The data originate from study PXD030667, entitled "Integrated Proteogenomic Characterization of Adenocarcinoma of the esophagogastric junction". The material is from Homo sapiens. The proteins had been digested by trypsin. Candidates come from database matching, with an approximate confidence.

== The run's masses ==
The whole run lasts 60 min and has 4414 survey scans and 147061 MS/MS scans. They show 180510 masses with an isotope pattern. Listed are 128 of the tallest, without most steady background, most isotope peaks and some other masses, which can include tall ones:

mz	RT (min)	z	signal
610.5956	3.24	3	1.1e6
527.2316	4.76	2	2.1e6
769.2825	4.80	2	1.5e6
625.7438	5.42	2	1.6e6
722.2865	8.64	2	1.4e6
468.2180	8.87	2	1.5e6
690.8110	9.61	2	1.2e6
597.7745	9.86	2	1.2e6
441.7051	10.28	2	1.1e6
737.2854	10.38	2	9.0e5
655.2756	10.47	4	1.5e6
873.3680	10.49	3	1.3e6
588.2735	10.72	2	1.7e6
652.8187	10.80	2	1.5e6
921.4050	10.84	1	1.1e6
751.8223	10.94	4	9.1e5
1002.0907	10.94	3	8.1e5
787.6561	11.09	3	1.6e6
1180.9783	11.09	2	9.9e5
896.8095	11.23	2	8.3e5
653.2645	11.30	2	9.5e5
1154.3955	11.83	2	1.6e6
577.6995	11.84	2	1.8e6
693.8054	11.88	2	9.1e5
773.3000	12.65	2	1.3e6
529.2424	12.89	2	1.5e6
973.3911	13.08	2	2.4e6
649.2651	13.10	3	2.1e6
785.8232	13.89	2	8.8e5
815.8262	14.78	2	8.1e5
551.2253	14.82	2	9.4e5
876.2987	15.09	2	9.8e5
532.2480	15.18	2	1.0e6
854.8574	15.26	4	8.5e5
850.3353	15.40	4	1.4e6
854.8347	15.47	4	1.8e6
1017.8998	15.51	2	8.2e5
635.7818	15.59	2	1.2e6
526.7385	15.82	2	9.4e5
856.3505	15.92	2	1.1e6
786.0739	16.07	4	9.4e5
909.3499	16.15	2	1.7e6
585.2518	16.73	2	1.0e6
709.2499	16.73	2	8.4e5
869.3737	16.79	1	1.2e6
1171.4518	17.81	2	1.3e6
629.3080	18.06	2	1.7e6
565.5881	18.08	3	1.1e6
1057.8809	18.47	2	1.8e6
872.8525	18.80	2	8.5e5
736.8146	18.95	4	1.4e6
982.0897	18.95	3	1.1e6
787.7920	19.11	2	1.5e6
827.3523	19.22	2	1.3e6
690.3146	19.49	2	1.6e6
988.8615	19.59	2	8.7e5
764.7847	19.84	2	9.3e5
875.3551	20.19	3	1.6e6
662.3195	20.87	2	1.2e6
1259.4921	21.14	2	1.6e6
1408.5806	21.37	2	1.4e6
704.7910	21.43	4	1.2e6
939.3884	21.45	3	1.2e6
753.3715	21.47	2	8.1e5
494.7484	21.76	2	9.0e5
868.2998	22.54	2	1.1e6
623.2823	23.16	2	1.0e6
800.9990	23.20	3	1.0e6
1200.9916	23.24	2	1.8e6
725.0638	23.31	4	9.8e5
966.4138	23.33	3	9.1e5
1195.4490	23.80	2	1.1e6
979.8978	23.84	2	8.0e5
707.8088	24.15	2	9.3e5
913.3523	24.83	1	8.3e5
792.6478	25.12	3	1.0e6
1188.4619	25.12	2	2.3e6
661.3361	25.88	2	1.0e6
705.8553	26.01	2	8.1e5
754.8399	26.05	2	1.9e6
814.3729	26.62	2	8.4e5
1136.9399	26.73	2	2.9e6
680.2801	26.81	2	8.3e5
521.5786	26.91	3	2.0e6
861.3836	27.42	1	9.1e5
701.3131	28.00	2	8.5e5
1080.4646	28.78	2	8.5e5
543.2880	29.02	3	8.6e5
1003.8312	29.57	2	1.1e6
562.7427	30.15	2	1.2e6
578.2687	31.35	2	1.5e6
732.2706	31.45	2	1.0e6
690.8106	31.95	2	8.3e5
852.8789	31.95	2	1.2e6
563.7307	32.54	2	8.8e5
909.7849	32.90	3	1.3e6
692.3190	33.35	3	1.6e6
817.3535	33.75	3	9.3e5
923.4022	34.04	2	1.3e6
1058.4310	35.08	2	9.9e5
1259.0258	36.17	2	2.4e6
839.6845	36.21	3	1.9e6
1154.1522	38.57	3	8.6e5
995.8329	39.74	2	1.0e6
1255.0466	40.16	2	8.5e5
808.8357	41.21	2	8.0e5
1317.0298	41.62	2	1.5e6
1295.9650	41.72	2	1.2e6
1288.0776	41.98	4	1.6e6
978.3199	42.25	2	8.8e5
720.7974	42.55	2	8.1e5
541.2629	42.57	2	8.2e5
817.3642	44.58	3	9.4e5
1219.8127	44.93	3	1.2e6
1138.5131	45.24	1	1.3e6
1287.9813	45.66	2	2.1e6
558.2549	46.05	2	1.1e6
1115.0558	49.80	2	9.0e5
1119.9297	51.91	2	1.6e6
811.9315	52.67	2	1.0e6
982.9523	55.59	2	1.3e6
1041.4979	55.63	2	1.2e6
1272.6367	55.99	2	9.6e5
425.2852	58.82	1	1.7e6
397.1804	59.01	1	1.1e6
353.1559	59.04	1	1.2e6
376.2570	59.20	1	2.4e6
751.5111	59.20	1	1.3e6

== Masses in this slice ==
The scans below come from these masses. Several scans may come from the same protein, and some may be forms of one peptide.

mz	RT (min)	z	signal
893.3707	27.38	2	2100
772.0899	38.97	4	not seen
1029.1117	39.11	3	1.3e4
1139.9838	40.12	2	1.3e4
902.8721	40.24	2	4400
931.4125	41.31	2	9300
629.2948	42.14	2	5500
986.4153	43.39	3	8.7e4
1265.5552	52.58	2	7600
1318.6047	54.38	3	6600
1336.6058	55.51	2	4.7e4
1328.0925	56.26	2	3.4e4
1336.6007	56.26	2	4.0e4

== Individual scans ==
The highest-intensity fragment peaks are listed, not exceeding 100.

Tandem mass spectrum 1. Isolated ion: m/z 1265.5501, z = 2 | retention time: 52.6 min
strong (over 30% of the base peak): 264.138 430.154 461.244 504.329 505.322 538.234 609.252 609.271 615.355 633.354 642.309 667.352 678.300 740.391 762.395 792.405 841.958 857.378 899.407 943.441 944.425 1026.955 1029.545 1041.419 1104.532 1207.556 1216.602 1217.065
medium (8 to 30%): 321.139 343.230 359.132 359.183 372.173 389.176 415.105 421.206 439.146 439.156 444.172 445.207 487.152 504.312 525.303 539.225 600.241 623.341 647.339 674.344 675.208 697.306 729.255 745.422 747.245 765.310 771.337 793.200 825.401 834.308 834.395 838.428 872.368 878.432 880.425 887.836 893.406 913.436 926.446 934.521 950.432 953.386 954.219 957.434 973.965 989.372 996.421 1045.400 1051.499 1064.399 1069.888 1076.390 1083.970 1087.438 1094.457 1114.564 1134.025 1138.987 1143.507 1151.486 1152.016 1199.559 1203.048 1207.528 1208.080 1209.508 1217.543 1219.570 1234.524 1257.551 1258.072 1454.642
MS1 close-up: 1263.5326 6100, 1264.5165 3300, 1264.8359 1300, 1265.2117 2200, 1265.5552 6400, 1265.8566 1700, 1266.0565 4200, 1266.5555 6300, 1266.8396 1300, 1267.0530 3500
Candidates:
#1 LPSTDQQESC(+57.02)SST(+79.97)PGLEEPLFK, possible
#2 LPSTDQQESC(+57.02)SS(+79.97)TPGLEEPLFK, unlikely
#3 LPSTDQQESC(+57.02)S(+79.97)STPGLEEPLFK, unlikely
#4 LPSTDQQES(+79.97)C(+57.02)SSTPGLEEPLFK, unlikely
The site of the modification is ambiguous.
Source protein: Golgin subfamily B member 1 (GOLGB1, Q14789)
Peak labels (best match): 504.312 is y4, 615.355 is y5-H2O, 633.354 is y5, 642.309 is b6, 762.395 is y6, 872.368 is y15-NH3^2+, 899.407 is b8, 1029.545 is y9, 1151.486 is y20-H2O^2+

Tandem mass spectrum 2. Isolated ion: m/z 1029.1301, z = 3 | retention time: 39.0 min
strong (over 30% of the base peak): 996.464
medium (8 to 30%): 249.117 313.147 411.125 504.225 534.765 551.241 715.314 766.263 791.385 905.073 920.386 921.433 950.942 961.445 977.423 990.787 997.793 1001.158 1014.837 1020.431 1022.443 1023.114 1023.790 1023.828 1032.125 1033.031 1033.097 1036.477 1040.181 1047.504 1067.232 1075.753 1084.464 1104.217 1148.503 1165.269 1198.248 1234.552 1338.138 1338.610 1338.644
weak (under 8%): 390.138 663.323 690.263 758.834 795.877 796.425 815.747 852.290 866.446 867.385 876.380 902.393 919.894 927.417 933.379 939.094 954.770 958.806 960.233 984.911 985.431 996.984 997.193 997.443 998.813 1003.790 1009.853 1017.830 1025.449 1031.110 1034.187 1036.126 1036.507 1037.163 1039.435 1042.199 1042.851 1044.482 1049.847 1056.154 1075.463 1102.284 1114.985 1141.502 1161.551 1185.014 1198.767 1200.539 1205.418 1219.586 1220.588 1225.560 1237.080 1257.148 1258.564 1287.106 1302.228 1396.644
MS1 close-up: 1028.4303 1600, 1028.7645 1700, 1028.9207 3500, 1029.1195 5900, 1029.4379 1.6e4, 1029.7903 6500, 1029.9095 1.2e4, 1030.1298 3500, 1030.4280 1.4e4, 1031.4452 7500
Candidates:
#1 KS(+79.97)DPEELREPQQSFSEAQQQLC(+57.02)NTR, probable
Source protein: Golgin subfamily B member 1 (GOLGB1, Q14789)
Peak labels: 313.147 is b3-H3PO4, 411.125 is b3, 663.323 is y5, 766.263 is b6, 791.385 is y6, 867.385 is b14-H2O^2+, 876.380 is b14^2+, 919.894 is b15^2+, 961.445 is y16^2+, 996.464 is precursor-H3PO4^3+, 1023.114 is precursor-H2O^3+, 1047.504 is y8, 1075.463 is b18-NH3^2+, 1219.586 is b21-H3PO4^2+, 1338.138 is y22^2+, 1338.644 is y22^2+ isotope

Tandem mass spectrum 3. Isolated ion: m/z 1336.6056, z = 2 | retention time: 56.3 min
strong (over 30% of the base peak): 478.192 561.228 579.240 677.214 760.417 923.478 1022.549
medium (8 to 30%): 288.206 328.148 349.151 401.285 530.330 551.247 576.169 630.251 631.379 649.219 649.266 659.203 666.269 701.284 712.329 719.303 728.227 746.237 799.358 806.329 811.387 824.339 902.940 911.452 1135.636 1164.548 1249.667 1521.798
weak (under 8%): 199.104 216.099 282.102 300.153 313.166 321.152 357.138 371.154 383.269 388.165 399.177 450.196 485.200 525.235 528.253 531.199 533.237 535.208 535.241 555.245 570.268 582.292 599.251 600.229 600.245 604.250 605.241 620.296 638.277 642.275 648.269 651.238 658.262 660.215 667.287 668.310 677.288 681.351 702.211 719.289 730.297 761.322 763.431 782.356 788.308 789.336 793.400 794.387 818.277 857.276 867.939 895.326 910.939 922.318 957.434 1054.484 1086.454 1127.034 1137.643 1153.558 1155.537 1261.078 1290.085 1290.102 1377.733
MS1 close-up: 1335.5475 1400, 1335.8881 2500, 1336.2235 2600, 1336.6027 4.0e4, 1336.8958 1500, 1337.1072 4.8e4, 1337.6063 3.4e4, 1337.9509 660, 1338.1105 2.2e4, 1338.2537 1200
Candidates:
#1 QAS(+79.97)PETSASPDGSQNLVYETELLR, confident
Source protein: Golgin subfamily B member 1 (GOLGB1, Q14789)
Peak labels: 288.206 is y2, 328.148 is internal PET, 357.138 is internal SPDG, 371.154 is internal ASPD, 401.285 is y3, 485.200 is internal PDGSQ, 530.330 is y4, 576.169 is b5-NH3, 631.379 is y5, 677.214 is b6-NH3, 760.417 is y6, 910.939 is y16^2+, 922.318 is b9-NH3, 923.478 is y7, 1022.549 is y8, 1135.636 is y9, 1153.558 is y21^2+, 1249.667 is y10, 1377.733 is y11, 1521.798 is y13

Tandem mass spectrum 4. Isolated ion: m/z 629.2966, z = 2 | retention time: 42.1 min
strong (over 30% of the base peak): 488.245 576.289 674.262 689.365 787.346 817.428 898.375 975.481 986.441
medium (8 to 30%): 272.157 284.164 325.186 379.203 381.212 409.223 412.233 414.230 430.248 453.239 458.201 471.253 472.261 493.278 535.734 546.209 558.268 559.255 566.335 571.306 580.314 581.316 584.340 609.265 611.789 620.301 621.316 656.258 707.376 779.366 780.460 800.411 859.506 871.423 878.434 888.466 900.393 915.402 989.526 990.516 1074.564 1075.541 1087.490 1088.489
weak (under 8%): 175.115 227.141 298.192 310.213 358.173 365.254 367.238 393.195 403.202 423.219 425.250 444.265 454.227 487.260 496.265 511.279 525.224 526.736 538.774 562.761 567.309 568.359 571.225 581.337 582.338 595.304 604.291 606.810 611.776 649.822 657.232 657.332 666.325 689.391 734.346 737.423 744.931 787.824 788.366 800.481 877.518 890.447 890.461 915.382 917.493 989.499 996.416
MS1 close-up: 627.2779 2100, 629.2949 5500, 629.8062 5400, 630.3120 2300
Candidates:
#1 GLTAQIQS(+79.97)FGR, confident
Source protein: Golgin subfamily B member 1 (GOLGB1, Q14789)
Peak labels: 175.115 is y1, 272.157 is b3, 325.186 is b4-H2O, 379.203 is y3, 409.223 is y7-H3PO4^2+, 414.230 is internal LTAQ, 453.239 is b5-H2O, 454.227 is b5-NH3, 458.201 is y7^2+, 471.253 is b5, 535.734 is y9-NH3^2+, 546.209 is y4, 566.335 is b6-H2O, 567.309 is b6-NH3, 576.289 is y5-H3PO4, 580.314 is precursor-H3PO4^2+, 584.340 is b6, 620.301 is precursor-H2O^2+, 656.258 is y5-H2O, 657.232 is y5-NH3, 674.262 is y5, 689.365 is y6-H3PO4, 787.346 is y6, 817.428 is y7-H3PO4, 888.466 is y8-H3PO4, 898.375 is y7-NH3, 915.402 is y7, 986.441 is y8, 989.526 is y9-H3PO4, 1087.490 is y9, 1088.489 is y9 isotope

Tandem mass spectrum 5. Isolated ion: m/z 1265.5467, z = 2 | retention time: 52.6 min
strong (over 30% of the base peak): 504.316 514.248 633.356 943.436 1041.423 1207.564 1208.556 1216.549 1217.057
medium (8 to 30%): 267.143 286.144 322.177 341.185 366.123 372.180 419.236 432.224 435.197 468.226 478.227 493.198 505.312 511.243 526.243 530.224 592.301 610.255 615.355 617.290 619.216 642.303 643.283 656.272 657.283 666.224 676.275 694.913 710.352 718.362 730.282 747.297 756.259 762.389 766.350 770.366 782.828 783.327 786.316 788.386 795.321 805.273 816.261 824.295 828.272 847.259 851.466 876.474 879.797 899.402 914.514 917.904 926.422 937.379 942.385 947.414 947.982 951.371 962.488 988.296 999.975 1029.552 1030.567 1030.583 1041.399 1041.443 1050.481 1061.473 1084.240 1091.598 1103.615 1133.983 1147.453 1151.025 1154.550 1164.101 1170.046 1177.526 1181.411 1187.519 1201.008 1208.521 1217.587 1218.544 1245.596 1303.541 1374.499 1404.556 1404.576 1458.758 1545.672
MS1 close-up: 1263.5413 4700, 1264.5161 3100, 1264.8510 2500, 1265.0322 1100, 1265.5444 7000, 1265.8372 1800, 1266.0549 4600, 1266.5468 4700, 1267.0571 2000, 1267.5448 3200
Candidates:
#1 LPSTDQQESC(+57.02)SST(+79.97)PGLEEPLFK, possible
#2 LPSTDQQESC(+57.02)SS(+79.97)TPGLEEPLFK, unlikely
#3 LPSTDQQESC(+57.02)S(+79.97)STPGLEEPLFK, unlikely
#4 LPSTDQQES(+79.97)C(+57.02)SSTPGLEEPLFK, unlikely
The site of the modification is ambiguous.
Source protein: Golgin subfamily B member 1 (GOLGB1, Q14789)
Peak labels (best match): 504.316 is y4, 514.248 is b5, 615.355 is y5-H2O, 633.356 is y5, 642.303 is b6, 762.389 is y6, 770.366 is b7, 899.402 is b8, 1029.552 is y9, 1216.549 is precursor-H3PO4^2+, 1217.057 is precursor-H3PO4^2+ isotope

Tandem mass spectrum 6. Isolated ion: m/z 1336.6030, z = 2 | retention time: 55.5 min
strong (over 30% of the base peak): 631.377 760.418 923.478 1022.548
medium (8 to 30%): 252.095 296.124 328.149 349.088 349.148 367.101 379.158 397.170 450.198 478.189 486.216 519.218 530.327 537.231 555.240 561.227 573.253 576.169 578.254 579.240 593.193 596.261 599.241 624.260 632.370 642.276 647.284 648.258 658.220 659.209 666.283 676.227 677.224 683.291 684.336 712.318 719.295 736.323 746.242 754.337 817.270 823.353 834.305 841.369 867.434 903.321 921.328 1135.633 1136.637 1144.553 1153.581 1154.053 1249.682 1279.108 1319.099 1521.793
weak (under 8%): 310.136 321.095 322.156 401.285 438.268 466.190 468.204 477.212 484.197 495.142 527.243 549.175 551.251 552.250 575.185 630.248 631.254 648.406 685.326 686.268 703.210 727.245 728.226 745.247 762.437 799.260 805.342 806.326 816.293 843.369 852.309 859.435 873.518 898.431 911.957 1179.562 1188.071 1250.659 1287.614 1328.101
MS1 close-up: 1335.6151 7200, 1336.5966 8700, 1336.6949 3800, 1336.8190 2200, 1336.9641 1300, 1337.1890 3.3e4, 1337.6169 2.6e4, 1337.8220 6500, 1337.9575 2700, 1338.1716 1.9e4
The same precursor as scan 3. The peaks in common include scan 3's y4, y5, y6, y7, y8, y9, y10 and y13.
Candidates:
#1 QAS(+79.97)PETSASPDGSQNLVYETELLR, confident
Source protein: Golgin subfamily B member 1 (GOLGB1, Q14789)
Peak labels: 310.136 is internal PET-H2O, 328.149 is internal PET, 349.088 is b3-H2O, 367.101 is b3, 401.285 is y3, 486.216 is internal PETSA, 530.327 is y4, 573.253 is internal PETSAS, 575.185 is b5-H2O, 576.169 is b5-NH3, 593.193 is b5, 596.261 is b6-H3PO4, 599.241 is internal PDGSQN, 631.377 is y5, 676.227 is b6-H2O, 677.224 is b6-NH3, 683.291 is b7-H3PO4, 754.337 is b8-H3PO4, 760.418 is y6, 834.305 is b8-H2O, 841.369 is b9-H3PO4, 852.309 is b8, 867.434 is y15^2+, 921.328 is b9-H2O, 923.478 is y7, 1022.548 is y8, 1135.633 is y9, 1136.637 is y9 isotope, 1144.553 is y21-H2O^2+, 1188.071 is y22-H3PO4^2+, 1249.682 is y10, 1287.614 is precursor-H3PO4^2+, 1328.101 is precursor-NH3^2+, 1521.793 is y13

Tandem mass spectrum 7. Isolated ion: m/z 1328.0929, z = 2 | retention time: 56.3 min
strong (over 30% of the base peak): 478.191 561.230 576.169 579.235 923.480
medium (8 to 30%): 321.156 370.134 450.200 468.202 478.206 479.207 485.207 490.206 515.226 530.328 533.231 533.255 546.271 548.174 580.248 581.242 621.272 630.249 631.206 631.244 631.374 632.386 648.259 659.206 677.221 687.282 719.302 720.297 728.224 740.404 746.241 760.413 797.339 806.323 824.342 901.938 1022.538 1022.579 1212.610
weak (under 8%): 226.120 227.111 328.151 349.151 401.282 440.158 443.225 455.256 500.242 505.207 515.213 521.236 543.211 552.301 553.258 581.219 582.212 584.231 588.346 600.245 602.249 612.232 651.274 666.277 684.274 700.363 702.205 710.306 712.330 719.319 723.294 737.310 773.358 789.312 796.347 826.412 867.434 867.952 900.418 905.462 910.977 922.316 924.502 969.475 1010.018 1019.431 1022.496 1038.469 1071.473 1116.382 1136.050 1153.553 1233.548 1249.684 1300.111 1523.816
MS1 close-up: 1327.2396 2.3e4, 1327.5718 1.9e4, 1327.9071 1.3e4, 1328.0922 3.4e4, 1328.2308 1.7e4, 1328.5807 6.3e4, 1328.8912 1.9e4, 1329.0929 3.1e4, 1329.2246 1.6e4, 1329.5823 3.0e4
Compared with scan 6, the neutral mass is about 17.02 Da lighter. The peaks in common include that scan's y3, y4, y5, y6, y7, y8, y10 and y15^2+. Shifted by that mass: scan 6's b5 to 576.169.
Candidates:
#1 (-17.03)-QAS(+79.97)PETSASPDGSQNLVYETELLR, confident
Source protein: Golgin subfamily B member 1 (GOLGB1, Q14789)
Peak labels: 328.151 is internal PET, 349.151 is b4-H3PO4, 401.282 is y3, 443.225 is internal SQNL, 455.256 is internal QNLV, 478.191 is b5-H3PO4, 530.328 is y4, 548.174 is a5, 576.169 is b5, 579.235 is b6-H3PO4, 631.374 is y5, 659.206 is b6-H2O, 666.277 is b7-H3PO4, 677.221 is b6, 737.310 is b8-H3PO4, 746.241 is b7-H2O, 760.413 is y6, 824.342 is b9-H3PO4, 867.434 is y15^2+, 901.938 is y16-H2O^2+, 905.462 is y7-H2O, 922.316 is b9, 923.480 is y7, 1022.538 is y8, 1116.382 is b11-H2O, 1153.553 is y21^2+, 1249.684 is y10

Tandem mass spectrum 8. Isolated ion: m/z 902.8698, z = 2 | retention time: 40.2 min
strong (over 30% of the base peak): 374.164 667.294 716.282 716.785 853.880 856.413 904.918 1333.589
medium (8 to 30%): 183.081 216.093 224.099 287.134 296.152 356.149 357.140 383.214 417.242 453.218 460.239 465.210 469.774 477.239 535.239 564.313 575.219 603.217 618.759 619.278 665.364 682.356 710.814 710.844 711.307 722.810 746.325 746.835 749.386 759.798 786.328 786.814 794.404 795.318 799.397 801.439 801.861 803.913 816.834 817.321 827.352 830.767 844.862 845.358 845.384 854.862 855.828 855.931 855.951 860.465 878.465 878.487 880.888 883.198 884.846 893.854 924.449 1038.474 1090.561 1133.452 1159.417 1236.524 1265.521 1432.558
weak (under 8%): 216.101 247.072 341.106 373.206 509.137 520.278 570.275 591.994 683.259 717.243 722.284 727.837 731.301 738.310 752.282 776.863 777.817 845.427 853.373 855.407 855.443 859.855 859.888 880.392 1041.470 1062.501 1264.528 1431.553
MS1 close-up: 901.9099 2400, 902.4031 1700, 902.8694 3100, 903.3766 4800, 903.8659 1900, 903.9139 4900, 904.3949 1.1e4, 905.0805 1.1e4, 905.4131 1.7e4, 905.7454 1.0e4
Candidates:
#1 SQASPS(+79.97)EDEETFELR, confident
Source protein: BTB/POZ domain-containing adapter for CUL3-mediated RhoA degradation protein 2 (TNFAIP1, Q13829)
Peak labels: 216.101 is b2, 287.134 is b3, 357.140 is b4-NH3, 374.164 is b4, 417.242 is y3, 453.218 is y7-H2O^2+, 564.313 is y4, 665.364 is y5, 667.294 is y11-H3PO4^2+, 710.814 is y12-H3PO4^2+, 716.282 is y11^2+, 716.785 is y11^2+ isotope, 746.325 is y13-H3PO4^2+, 759.798 is y12^2+, 786.328 is y13-H2O^2+, 786.814 is y13-NH3^2+, 794.404 is y6, 795.318 is y13^2+, 853.880 is precursor-H3PO4^2+, 893.854 is precursor-H2O^2+, 1038.474 is y8, 1236.524 is y10-H3PO4, 1333.589 is y11-H3PO4, 1431.553 is y11, 1432.558 is y11 isotope

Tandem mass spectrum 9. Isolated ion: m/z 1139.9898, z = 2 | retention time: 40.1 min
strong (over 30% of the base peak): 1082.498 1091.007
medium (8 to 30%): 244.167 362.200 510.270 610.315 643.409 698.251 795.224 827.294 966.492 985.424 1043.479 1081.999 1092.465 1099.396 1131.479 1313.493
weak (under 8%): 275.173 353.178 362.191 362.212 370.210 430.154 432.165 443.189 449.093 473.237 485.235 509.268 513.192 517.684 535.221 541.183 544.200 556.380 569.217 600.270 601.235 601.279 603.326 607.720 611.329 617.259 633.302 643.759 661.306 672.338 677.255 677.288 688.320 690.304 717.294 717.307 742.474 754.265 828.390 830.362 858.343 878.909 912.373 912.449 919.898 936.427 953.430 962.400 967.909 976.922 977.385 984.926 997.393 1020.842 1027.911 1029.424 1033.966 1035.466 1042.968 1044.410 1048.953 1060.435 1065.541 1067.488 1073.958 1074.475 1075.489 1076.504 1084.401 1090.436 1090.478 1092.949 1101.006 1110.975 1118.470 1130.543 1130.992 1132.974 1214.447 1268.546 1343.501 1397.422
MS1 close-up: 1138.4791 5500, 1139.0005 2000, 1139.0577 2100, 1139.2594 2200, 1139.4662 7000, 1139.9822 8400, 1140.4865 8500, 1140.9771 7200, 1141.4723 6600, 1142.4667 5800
Candidates:
#1 RSS(+79.97)SAEESGQDVLENTFSQK, unlikely
#2 RSSS(+79.97)AEESGQDVLENTFSQK, unlikely
#3 RS(+79.97)SSAEESGQDVLENTFSQK, unlikely
The site of the modification is ambiguous.
Source protein: Golgin subfamily B member 1 (GOLGB1, Q14789)
Peak labels (best match): 275.173 is y2, 362.200 is y3, 509.268 is y4, 569.217 is b5, 600.270 is b6-H3PO4, 607.720 is b11^2+, 610.315 is y5, 698.251 is b6, 827.294 is b7, 966.492 is y8, 1065.541 is y9, 1091.007 is precursor-H3PO4^2+, 1099.396 is b10, 1130.992 is precursor-H2O^2+, 1131.479 is precursor-NH3^2+, 1214.447 is b11, 1313.493 is b12

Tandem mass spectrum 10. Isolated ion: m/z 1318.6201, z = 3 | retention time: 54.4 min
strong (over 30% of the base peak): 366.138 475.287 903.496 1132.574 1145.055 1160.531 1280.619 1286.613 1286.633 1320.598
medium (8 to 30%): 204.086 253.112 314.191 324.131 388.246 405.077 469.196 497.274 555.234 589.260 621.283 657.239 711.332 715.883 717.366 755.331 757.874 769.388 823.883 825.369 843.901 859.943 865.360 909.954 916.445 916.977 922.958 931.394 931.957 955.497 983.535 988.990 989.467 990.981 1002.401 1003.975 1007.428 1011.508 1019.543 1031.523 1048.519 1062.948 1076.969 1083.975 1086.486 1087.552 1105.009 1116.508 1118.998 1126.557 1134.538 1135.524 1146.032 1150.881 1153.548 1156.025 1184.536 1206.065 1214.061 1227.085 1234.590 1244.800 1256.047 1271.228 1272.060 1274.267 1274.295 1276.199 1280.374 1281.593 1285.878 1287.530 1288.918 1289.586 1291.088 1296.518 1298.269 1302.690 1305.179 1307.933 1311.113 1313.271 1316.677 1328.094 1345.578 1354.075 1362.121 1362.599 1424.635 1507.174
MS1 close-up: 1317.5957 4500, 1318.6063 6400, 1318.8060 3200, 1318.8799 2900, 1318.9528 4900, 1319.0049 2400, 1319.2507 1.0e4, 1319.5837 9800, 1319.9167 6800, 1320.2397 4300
Candidates:
#1 LPLQQHET(+79.97)ASQTSFPDVYNEGTQAVTEENIASLQK, possible
#2 LPLQQHETAS(+79.97)QTSFPDVYNEGTQAVTEENIASLQK, unlikely
#3 LPLQQHETASQTS(+79.97)FPDVYNEGTQAVTEENIASLQK, unlikely
#4 LPLQQHETASQT(+79.97)SFPDVYNEGTQAVTEENIASLQK, unlikely
The site of the modification is ambiguous.
Source protein: Golgin subfamily B member 1 (GOLGB1, Q14789)
Peak labels (best match): 475.287 is y4, 589.260 is internal PDVYN, 715.883 is y13^2+, 757.874 is y14-NH3^2+, 916.445 is y17^2+, 988.990 is y18-H2O^2+, 989.467 is y18-NH3^2+, 1031.523 is y9, 1087.552 is b10-H3PO4, 1118.998 is b19^2+, 1132.574 is y10, 1134.538 is b20-H3PO4^2+, 1145.055 is y21-NH3^2+, 1153.548 is y21^2+, 1227.085 is y22^2+, 1302.690 is y12, 1316.677 is b12-H3PO4, 1362.121 is b24^2+

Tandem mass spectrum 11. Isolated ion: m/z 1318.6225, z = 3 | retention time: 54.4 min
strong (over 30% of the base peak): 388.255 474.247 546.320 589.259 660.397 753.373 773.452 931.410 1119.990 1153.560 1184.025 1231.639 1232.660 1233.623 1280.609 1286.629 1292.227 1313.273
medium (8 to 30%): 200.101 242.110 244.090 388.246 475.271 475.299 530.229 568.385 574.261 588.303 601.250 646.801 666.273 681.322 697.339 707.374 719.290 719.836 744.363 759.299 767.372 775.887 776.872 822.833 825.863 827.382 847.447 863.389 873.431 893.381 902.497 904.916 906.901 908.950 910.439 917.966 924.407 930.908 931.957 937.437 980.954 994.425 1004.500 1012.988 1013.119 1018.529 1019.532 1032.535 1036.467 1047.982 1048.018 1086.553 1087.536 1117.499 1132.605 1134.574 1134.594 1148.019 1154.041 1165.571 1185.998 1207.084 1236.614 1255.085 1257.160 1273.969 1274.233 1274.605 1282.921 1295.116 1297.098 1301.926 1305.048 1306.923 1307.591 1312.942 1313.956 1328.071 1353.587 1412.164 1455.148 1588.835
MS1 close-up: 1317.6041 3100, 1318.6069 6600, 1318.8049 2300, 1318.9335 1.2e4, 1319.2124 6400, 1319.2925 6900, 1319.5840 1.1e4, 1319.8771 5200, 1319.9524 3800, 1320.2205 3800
Candidates:
#1 LPLQQHETASQTS(+79.97)FPDVYNEGTQAVTEENIASLQK, possible
#2 LPLQQHETASQT(+79.97)SFPDVYNEGTQAVTEENIASLQK, unlikely
#3 LPLQQHETAS(+79.97)QTSFPDVYNEGTQAVTEENIASLQK, unlikely
The site of the modification is ambiguous.
Source protein: Golgin subfamily B member 1 (GOLGB1, Q14789)
Peak labels (best match): 388.255 is y3, 474.247 is b8^2+, 546.320 is y5, 589.259 is internal PDVYN, 707.374 is y13-NH3^2+, 773.452 is y7, 775.887 is b14-H3PO4^2+, 902.497 is y8, 930.908 is b16^2+, 1012.988 is b18-H3PO4^2+, 1018.529 is b9, 1087.536 is b10-H2O, 1132.605 is y10, 1153.560 is y21^2+, 1231.639 is y11, 1233.623 is b11, 1312.942 is precursor-NH3^3+, 1313.273 is precursor-NH3^3+ isotope, 1353.587 is b24-NH3^2+, 1588.835 is y15

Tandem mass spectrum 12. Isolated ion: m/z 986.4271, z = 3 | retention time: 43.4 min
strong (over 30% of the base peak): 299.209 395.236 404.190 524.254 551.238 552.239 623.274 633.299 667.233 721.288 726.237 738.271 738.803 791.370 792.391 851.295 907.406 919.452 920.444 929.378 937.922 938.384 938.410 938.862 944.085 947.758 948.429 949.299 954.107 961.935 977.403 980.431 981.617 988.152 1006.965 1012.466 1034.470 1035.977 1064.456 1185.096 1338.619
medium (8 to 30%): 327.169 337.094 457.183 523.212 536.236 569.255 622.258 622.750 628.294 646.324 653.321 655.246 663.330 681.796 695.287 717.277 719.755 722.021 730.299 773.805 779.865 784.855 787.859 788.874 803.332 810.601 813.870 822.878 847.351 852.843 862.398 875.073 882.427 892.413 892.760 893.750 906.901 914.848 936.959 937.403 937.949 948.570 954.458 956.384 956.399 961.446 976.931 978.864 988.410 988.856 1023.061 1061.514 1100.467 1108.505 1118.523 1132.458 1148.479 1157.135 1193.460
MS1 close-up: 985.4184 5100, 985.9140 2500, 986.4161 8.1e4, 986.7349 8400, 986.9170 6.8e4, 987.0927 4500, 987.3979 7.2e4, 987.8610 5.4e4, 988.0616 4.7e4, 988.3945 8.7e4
Relative to scan 2, the neutral mass is about 128.11 Da lighter. The peaks in common include that scan's y5, y6 and y16^2+.
Candidates:
#1 S(+79.97)DPEELREPQQSFSEAQQQLC(+57.02)NTR, probable
Source protein: Golgin subfamily B member 1 (GOLGB1, Q14789)
Peak labels: 524.254 is y8^2+, 622.258 is b10-H2O^2+, 622.750 is b10-NH3^2+, 663.330 is y5, 695.287 is b11^2+, 730.299 is b12-NH3^2+, 738.803 is b12^2+, 784.855 is y13^2+, 791.370 is y6, 803.332 is b13-H2O^2+, 847.351 is b14-NH3^2+, 906.901 is b16-H3PO4^2+, 907.406 is b16-H3PO4^2+ isotope, 919.452 is y7, 938.410 is b8-H3PO4, 961.446 is y16^2+, 980.431 is precursor-H2O^3+, 1118.523 is y9

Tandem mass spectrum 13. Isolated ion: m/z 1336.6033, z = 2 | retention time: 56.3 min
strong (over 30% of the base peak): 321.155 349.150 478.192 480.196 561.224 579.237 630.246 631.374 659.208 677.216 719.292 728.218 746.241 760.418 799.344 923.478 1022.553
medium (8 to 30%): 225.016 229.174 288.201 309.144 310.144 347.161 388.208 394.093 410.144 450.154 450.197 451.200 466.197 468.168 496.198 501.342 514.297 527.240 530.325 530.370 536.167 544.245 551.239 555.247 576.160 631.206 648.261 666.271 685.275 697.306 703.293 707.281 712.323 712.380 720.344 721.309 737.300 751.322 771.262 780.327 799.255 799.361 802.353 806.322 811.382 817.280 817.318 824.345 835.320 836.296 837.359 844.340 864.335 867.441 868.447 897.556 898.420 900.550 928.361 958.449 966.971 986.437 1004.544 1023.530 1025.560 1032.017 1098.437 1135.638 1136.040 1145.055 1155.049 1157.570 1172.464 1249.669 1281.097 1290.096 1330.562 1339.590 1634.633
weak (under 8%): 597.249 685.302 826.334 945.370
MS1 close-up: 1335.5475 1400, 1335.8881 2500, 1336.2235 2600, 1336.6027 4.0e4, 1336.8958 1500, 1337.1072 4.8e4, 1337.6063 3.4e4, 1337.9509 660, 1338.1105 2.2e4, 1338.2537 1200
Same precursor as scan 6. A modification may sit on another residue here, which would move the fragments between the two sites. The peaks in common include that scan's y4, y5, y6, y7, y8, y9, y10 and y15^2+.
Candidates:
#1 QASPETSAS(+79.97)PDGSQNLVYETELLR, likely
#2 QASPETS(+79.97)ASPDGSQNLVYETELLR, unlikely
#3 QAS(+79.97)PETSASPDGSQNLVYETELLR, unlikely
The site of the modification is ambiguous.
Source protein: Golgin subfamily B member 1 (GOLGB1, Q14789)
Peak labels (best match): 288.201 is y2, 496.198 is b5-NH3, 530.325 is y4, 597.249 is b6-NH3, 631.374 is y5, 760.418 is y6, 867.441 is y15^2+, 923.478 is y7, 1004.544 is y8-H2O, 1022.553 is y8, 1135.638 is y9, 1249.669 is y10

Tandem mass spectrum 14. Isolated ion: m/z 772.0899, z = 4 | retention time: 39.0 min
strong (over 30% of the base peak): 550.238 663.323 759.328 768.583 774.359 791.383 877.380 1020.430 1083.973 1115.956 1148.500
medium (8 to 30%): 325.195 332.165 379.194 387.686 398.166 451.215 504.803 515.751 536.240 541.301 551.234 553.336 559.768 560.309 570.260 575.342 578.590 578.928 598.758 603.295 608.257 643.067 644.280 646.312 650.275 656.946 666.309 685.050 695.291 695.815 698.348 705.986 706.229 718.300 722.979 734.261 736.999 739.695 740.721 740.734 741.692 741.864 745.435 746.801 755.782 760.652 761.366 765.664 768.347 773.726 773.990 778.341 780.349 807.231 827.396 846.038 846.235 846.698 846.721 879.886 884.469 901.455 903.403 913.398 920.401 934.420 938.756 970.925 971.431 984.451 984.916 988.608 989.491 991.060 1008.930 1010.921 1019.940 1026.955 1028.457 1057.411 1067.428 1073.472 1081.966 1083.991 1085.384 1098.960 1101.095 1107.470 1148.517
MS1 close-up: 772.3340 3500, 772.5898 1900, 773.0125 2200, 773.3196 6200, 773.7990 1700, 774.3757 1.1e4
Relative to scan 12, this peptide measures about 128.07 Da heavier. Shared peaks include scan 12's y5 and y6. Moved by the same mass, divided by the ion's charge: that scan's b11^2+ to 759.328 (b12^2+ here).
Candidates:
#1 KS(+79.97)DPEELREPQQSFSEAQQQLC(+57.02)NTR, probable
Source protein: Golgin subfamily B member 1 (GOLGB1, Q14789)
Peak labels: 332.165 is y5^2+, 387.686 is y6-NH3^2+, 451.215 is y7-H2O^2+, 550.238 is y4, 559.768 is y9^2+, 646.312 is b11-H3PO4^2+, 663.323 is y5, 722.979 is b18^3+, 759.328 is b12^2+, 765.664 is b19^3+, 774.359 is y6-NH3, 791.383 is y6, 827.396 is b14-H3PO4^2+, 846.038 is b21^3+, 1010.921 is b17-H2O^2+, 1019.940 is b17^2+, 1083.973 is b18^2+

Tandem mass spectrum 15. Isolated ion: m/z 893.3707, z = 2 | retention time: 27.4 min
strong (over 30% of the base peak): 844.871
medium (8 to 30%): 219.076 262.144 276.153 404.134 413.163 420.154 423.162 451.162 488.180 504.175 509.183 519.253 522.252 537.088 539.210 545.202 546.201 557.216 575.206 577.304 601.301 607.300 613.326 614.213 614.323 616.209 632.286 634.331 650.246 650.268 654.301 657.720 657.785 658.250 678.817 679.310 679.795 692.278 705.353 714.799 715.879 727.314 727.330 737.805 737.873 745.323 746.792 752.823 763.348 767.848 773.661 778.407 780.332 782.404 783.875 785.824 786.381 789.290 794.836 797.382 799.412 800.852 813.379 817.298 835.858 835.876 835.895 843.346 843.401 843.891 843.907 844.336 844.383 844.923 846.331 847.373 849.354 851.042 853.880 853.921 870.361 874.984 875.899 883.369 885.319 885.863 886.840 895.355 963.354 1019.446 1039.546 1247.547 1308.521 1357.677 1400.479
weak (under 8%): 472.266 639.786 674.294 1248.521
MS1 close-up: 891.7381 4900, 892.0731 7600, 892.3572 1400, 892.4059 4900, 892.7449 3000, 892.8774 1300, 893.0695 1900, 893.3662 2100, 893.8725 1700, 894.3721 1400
Candidates:
#1 SMNSTEENS(+79.97)LSHLEK, possible
#2 SMNST(+79.97)EENSLSHLEK, unlikely
The site of the modification is ambiguous.
Source protein: Golgin subfamily B member 1 (GOLGB1, Q14789), if the peptide is right
Peak labels (best match): 219.076 is b2, 276.153 is y2, 420.154 is b4, 504.175 is b5-NH3, 613.326 is y5, 650.246 is b6, 650.268 is b12-H3PO4^2+, 727.314 is y12^2+, 746.792 is b13-H2O^2+, 800.852 is y14-H3PO4^2+, 844.383 is precursor-H3PO4^2+, 1247.547 is y10-H2O, 1248.521 is y10-NH3

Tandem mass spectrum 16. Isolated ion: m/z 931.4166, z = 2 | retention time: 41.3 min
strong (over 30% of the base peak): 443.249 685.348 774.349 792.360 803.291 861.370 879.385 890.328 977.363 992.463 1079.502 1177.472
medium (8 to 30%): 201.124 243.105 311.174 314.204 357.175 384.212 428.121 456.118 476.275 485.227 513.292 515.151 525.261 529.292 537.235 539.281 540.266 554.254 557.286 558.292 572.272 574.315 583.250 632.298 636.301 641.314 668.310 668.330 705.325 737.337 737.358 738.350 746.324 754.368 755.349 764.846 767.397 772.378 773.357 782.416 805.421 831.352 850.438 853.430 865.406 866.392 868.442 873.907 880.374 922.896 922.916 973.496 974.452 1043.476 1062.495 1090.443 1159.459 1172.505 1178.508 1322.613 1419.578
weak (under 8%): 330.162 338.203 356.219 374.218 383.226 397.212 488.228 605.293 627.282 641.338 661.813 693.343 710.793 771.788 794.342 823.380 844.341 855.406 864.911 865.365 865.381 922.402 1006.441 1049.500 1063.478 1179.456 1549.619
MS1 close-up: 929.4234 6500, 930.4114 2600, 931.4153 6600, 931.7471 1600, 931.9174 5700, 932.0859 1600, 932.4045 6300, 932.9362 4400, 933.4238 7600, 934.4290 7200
Candidates:
#1 SLLENQSLSSS(+79.97)C(+57.02)ESLK, likely
#2 SLLENQSLSSSC(+57.02)ES(+79.97)LK, unlikely
The site of the modification is ambiguous.
Source protein: Golgin subfamily B member 1 (GOLGB1, Q14789)
Peak labels (best match): 201.124 is b2, 243.105 is internal NQ, 314.204 is b3, 330.162 is internal ESL, 338.203 is internal LLE-H2O, 356.219 is internal LLE, 357.175 is internal LEN, 443.249 is b4, 476.275 is y4, 529.292 is a5, 539.281 is b5-H2O, 540.266 is b5-NH3, 557.286 is b5, 636.301 is y5, 668.330 is b6-NH3, 685.348 is b6, 705.325 is y6-H3PO4, 754.368 is b7-H2O, 755.349 is b7-NH3, 772.378 is b7, 792.360 is y7-H3PO4, 803.291 is y6, 831.352 is y14^2+, 868.442 is b8-NH3, 879.385 is y8-H3PO4, 890.328 is y7, 922.402 is precursor-H2O^2+, 922.896 is precursor-NH3^2+, 977.363 is y8, 992.463 is y9-H3PO4, 1079.502 is y10-H3PO4, 1090.443 is y9, 1159.459 is y10-H2O, 1177.472 is y10, 1419.578 is y12

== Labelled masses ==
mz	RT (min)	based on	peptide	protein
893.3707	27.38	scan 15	SMNSTEENS(+79.97)LSHLEK (only a guess)	GOLGB1, if the peptide is right
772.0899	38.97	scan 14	KS(+79.97)DPEELREPQQSFSEAQQQLC(+57.02)NTR	GOLGB1
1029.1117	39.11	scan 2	KS(+79.97)DPEELREPQQSFSEAQQQLC(+57.02)NTR	GOLGB1
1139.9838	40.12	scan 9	RSS(+79.97)SAEESGQDVLENTFSQK (site uncertain)	GOLGB1
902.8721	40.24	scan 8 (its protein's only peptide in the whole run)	SQASPS(+79.97)EDEETFELR	TNFAIP1 (rests on one peptide)
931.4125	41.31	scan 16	SLLENQSLSSS(+79.97)C(+57.02)ESLK (site uncertain)	GOLGB1
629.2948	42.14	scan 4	GLTAQIQS(+79.97)FGR	GOLGB1
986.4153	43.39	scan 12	S(+79.97)DPEELREPQQSFSEAQQQLC(+57.02)NTR	GOLGB1
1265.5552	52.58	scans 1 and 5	LPSTDQQESC(+57.02)SST(+79.97)PGLEEPLFK (site uncertain)	GOLGB1
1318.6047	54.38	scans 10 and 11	LPLQQHETASQTS(+79.97)FPDVYNEGTQAVTEENIASLQK (site uncertain)	GOLGB1
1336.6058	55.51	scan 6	QAS(+79.97)PETSASPDGSQNLVYETELLR	GOLGB1
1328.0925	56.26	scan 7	(-17.03)-QAS(+79.97)PETSASPDGSQNLVYETELLR	GOLGB1
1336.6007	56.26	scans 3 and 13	QAS(+79.97)PETSASPDGSQNLVYETELLR	GOLGB1

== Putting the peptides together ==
- Scans 1, 2, 3, 4, 5, 6, 7, 9, 10, 11, 12, 13, 14 and 16: 8 peptides of Golgin subfamily B member 1 (GOLGB1, Q14789). These scans cover residues 441-475, 536-555, 1248-1269, 1558-1573, 2728-2738, 3008-3031 and 3123-3147 of its 3259 residues. Scan 15 may belong here too.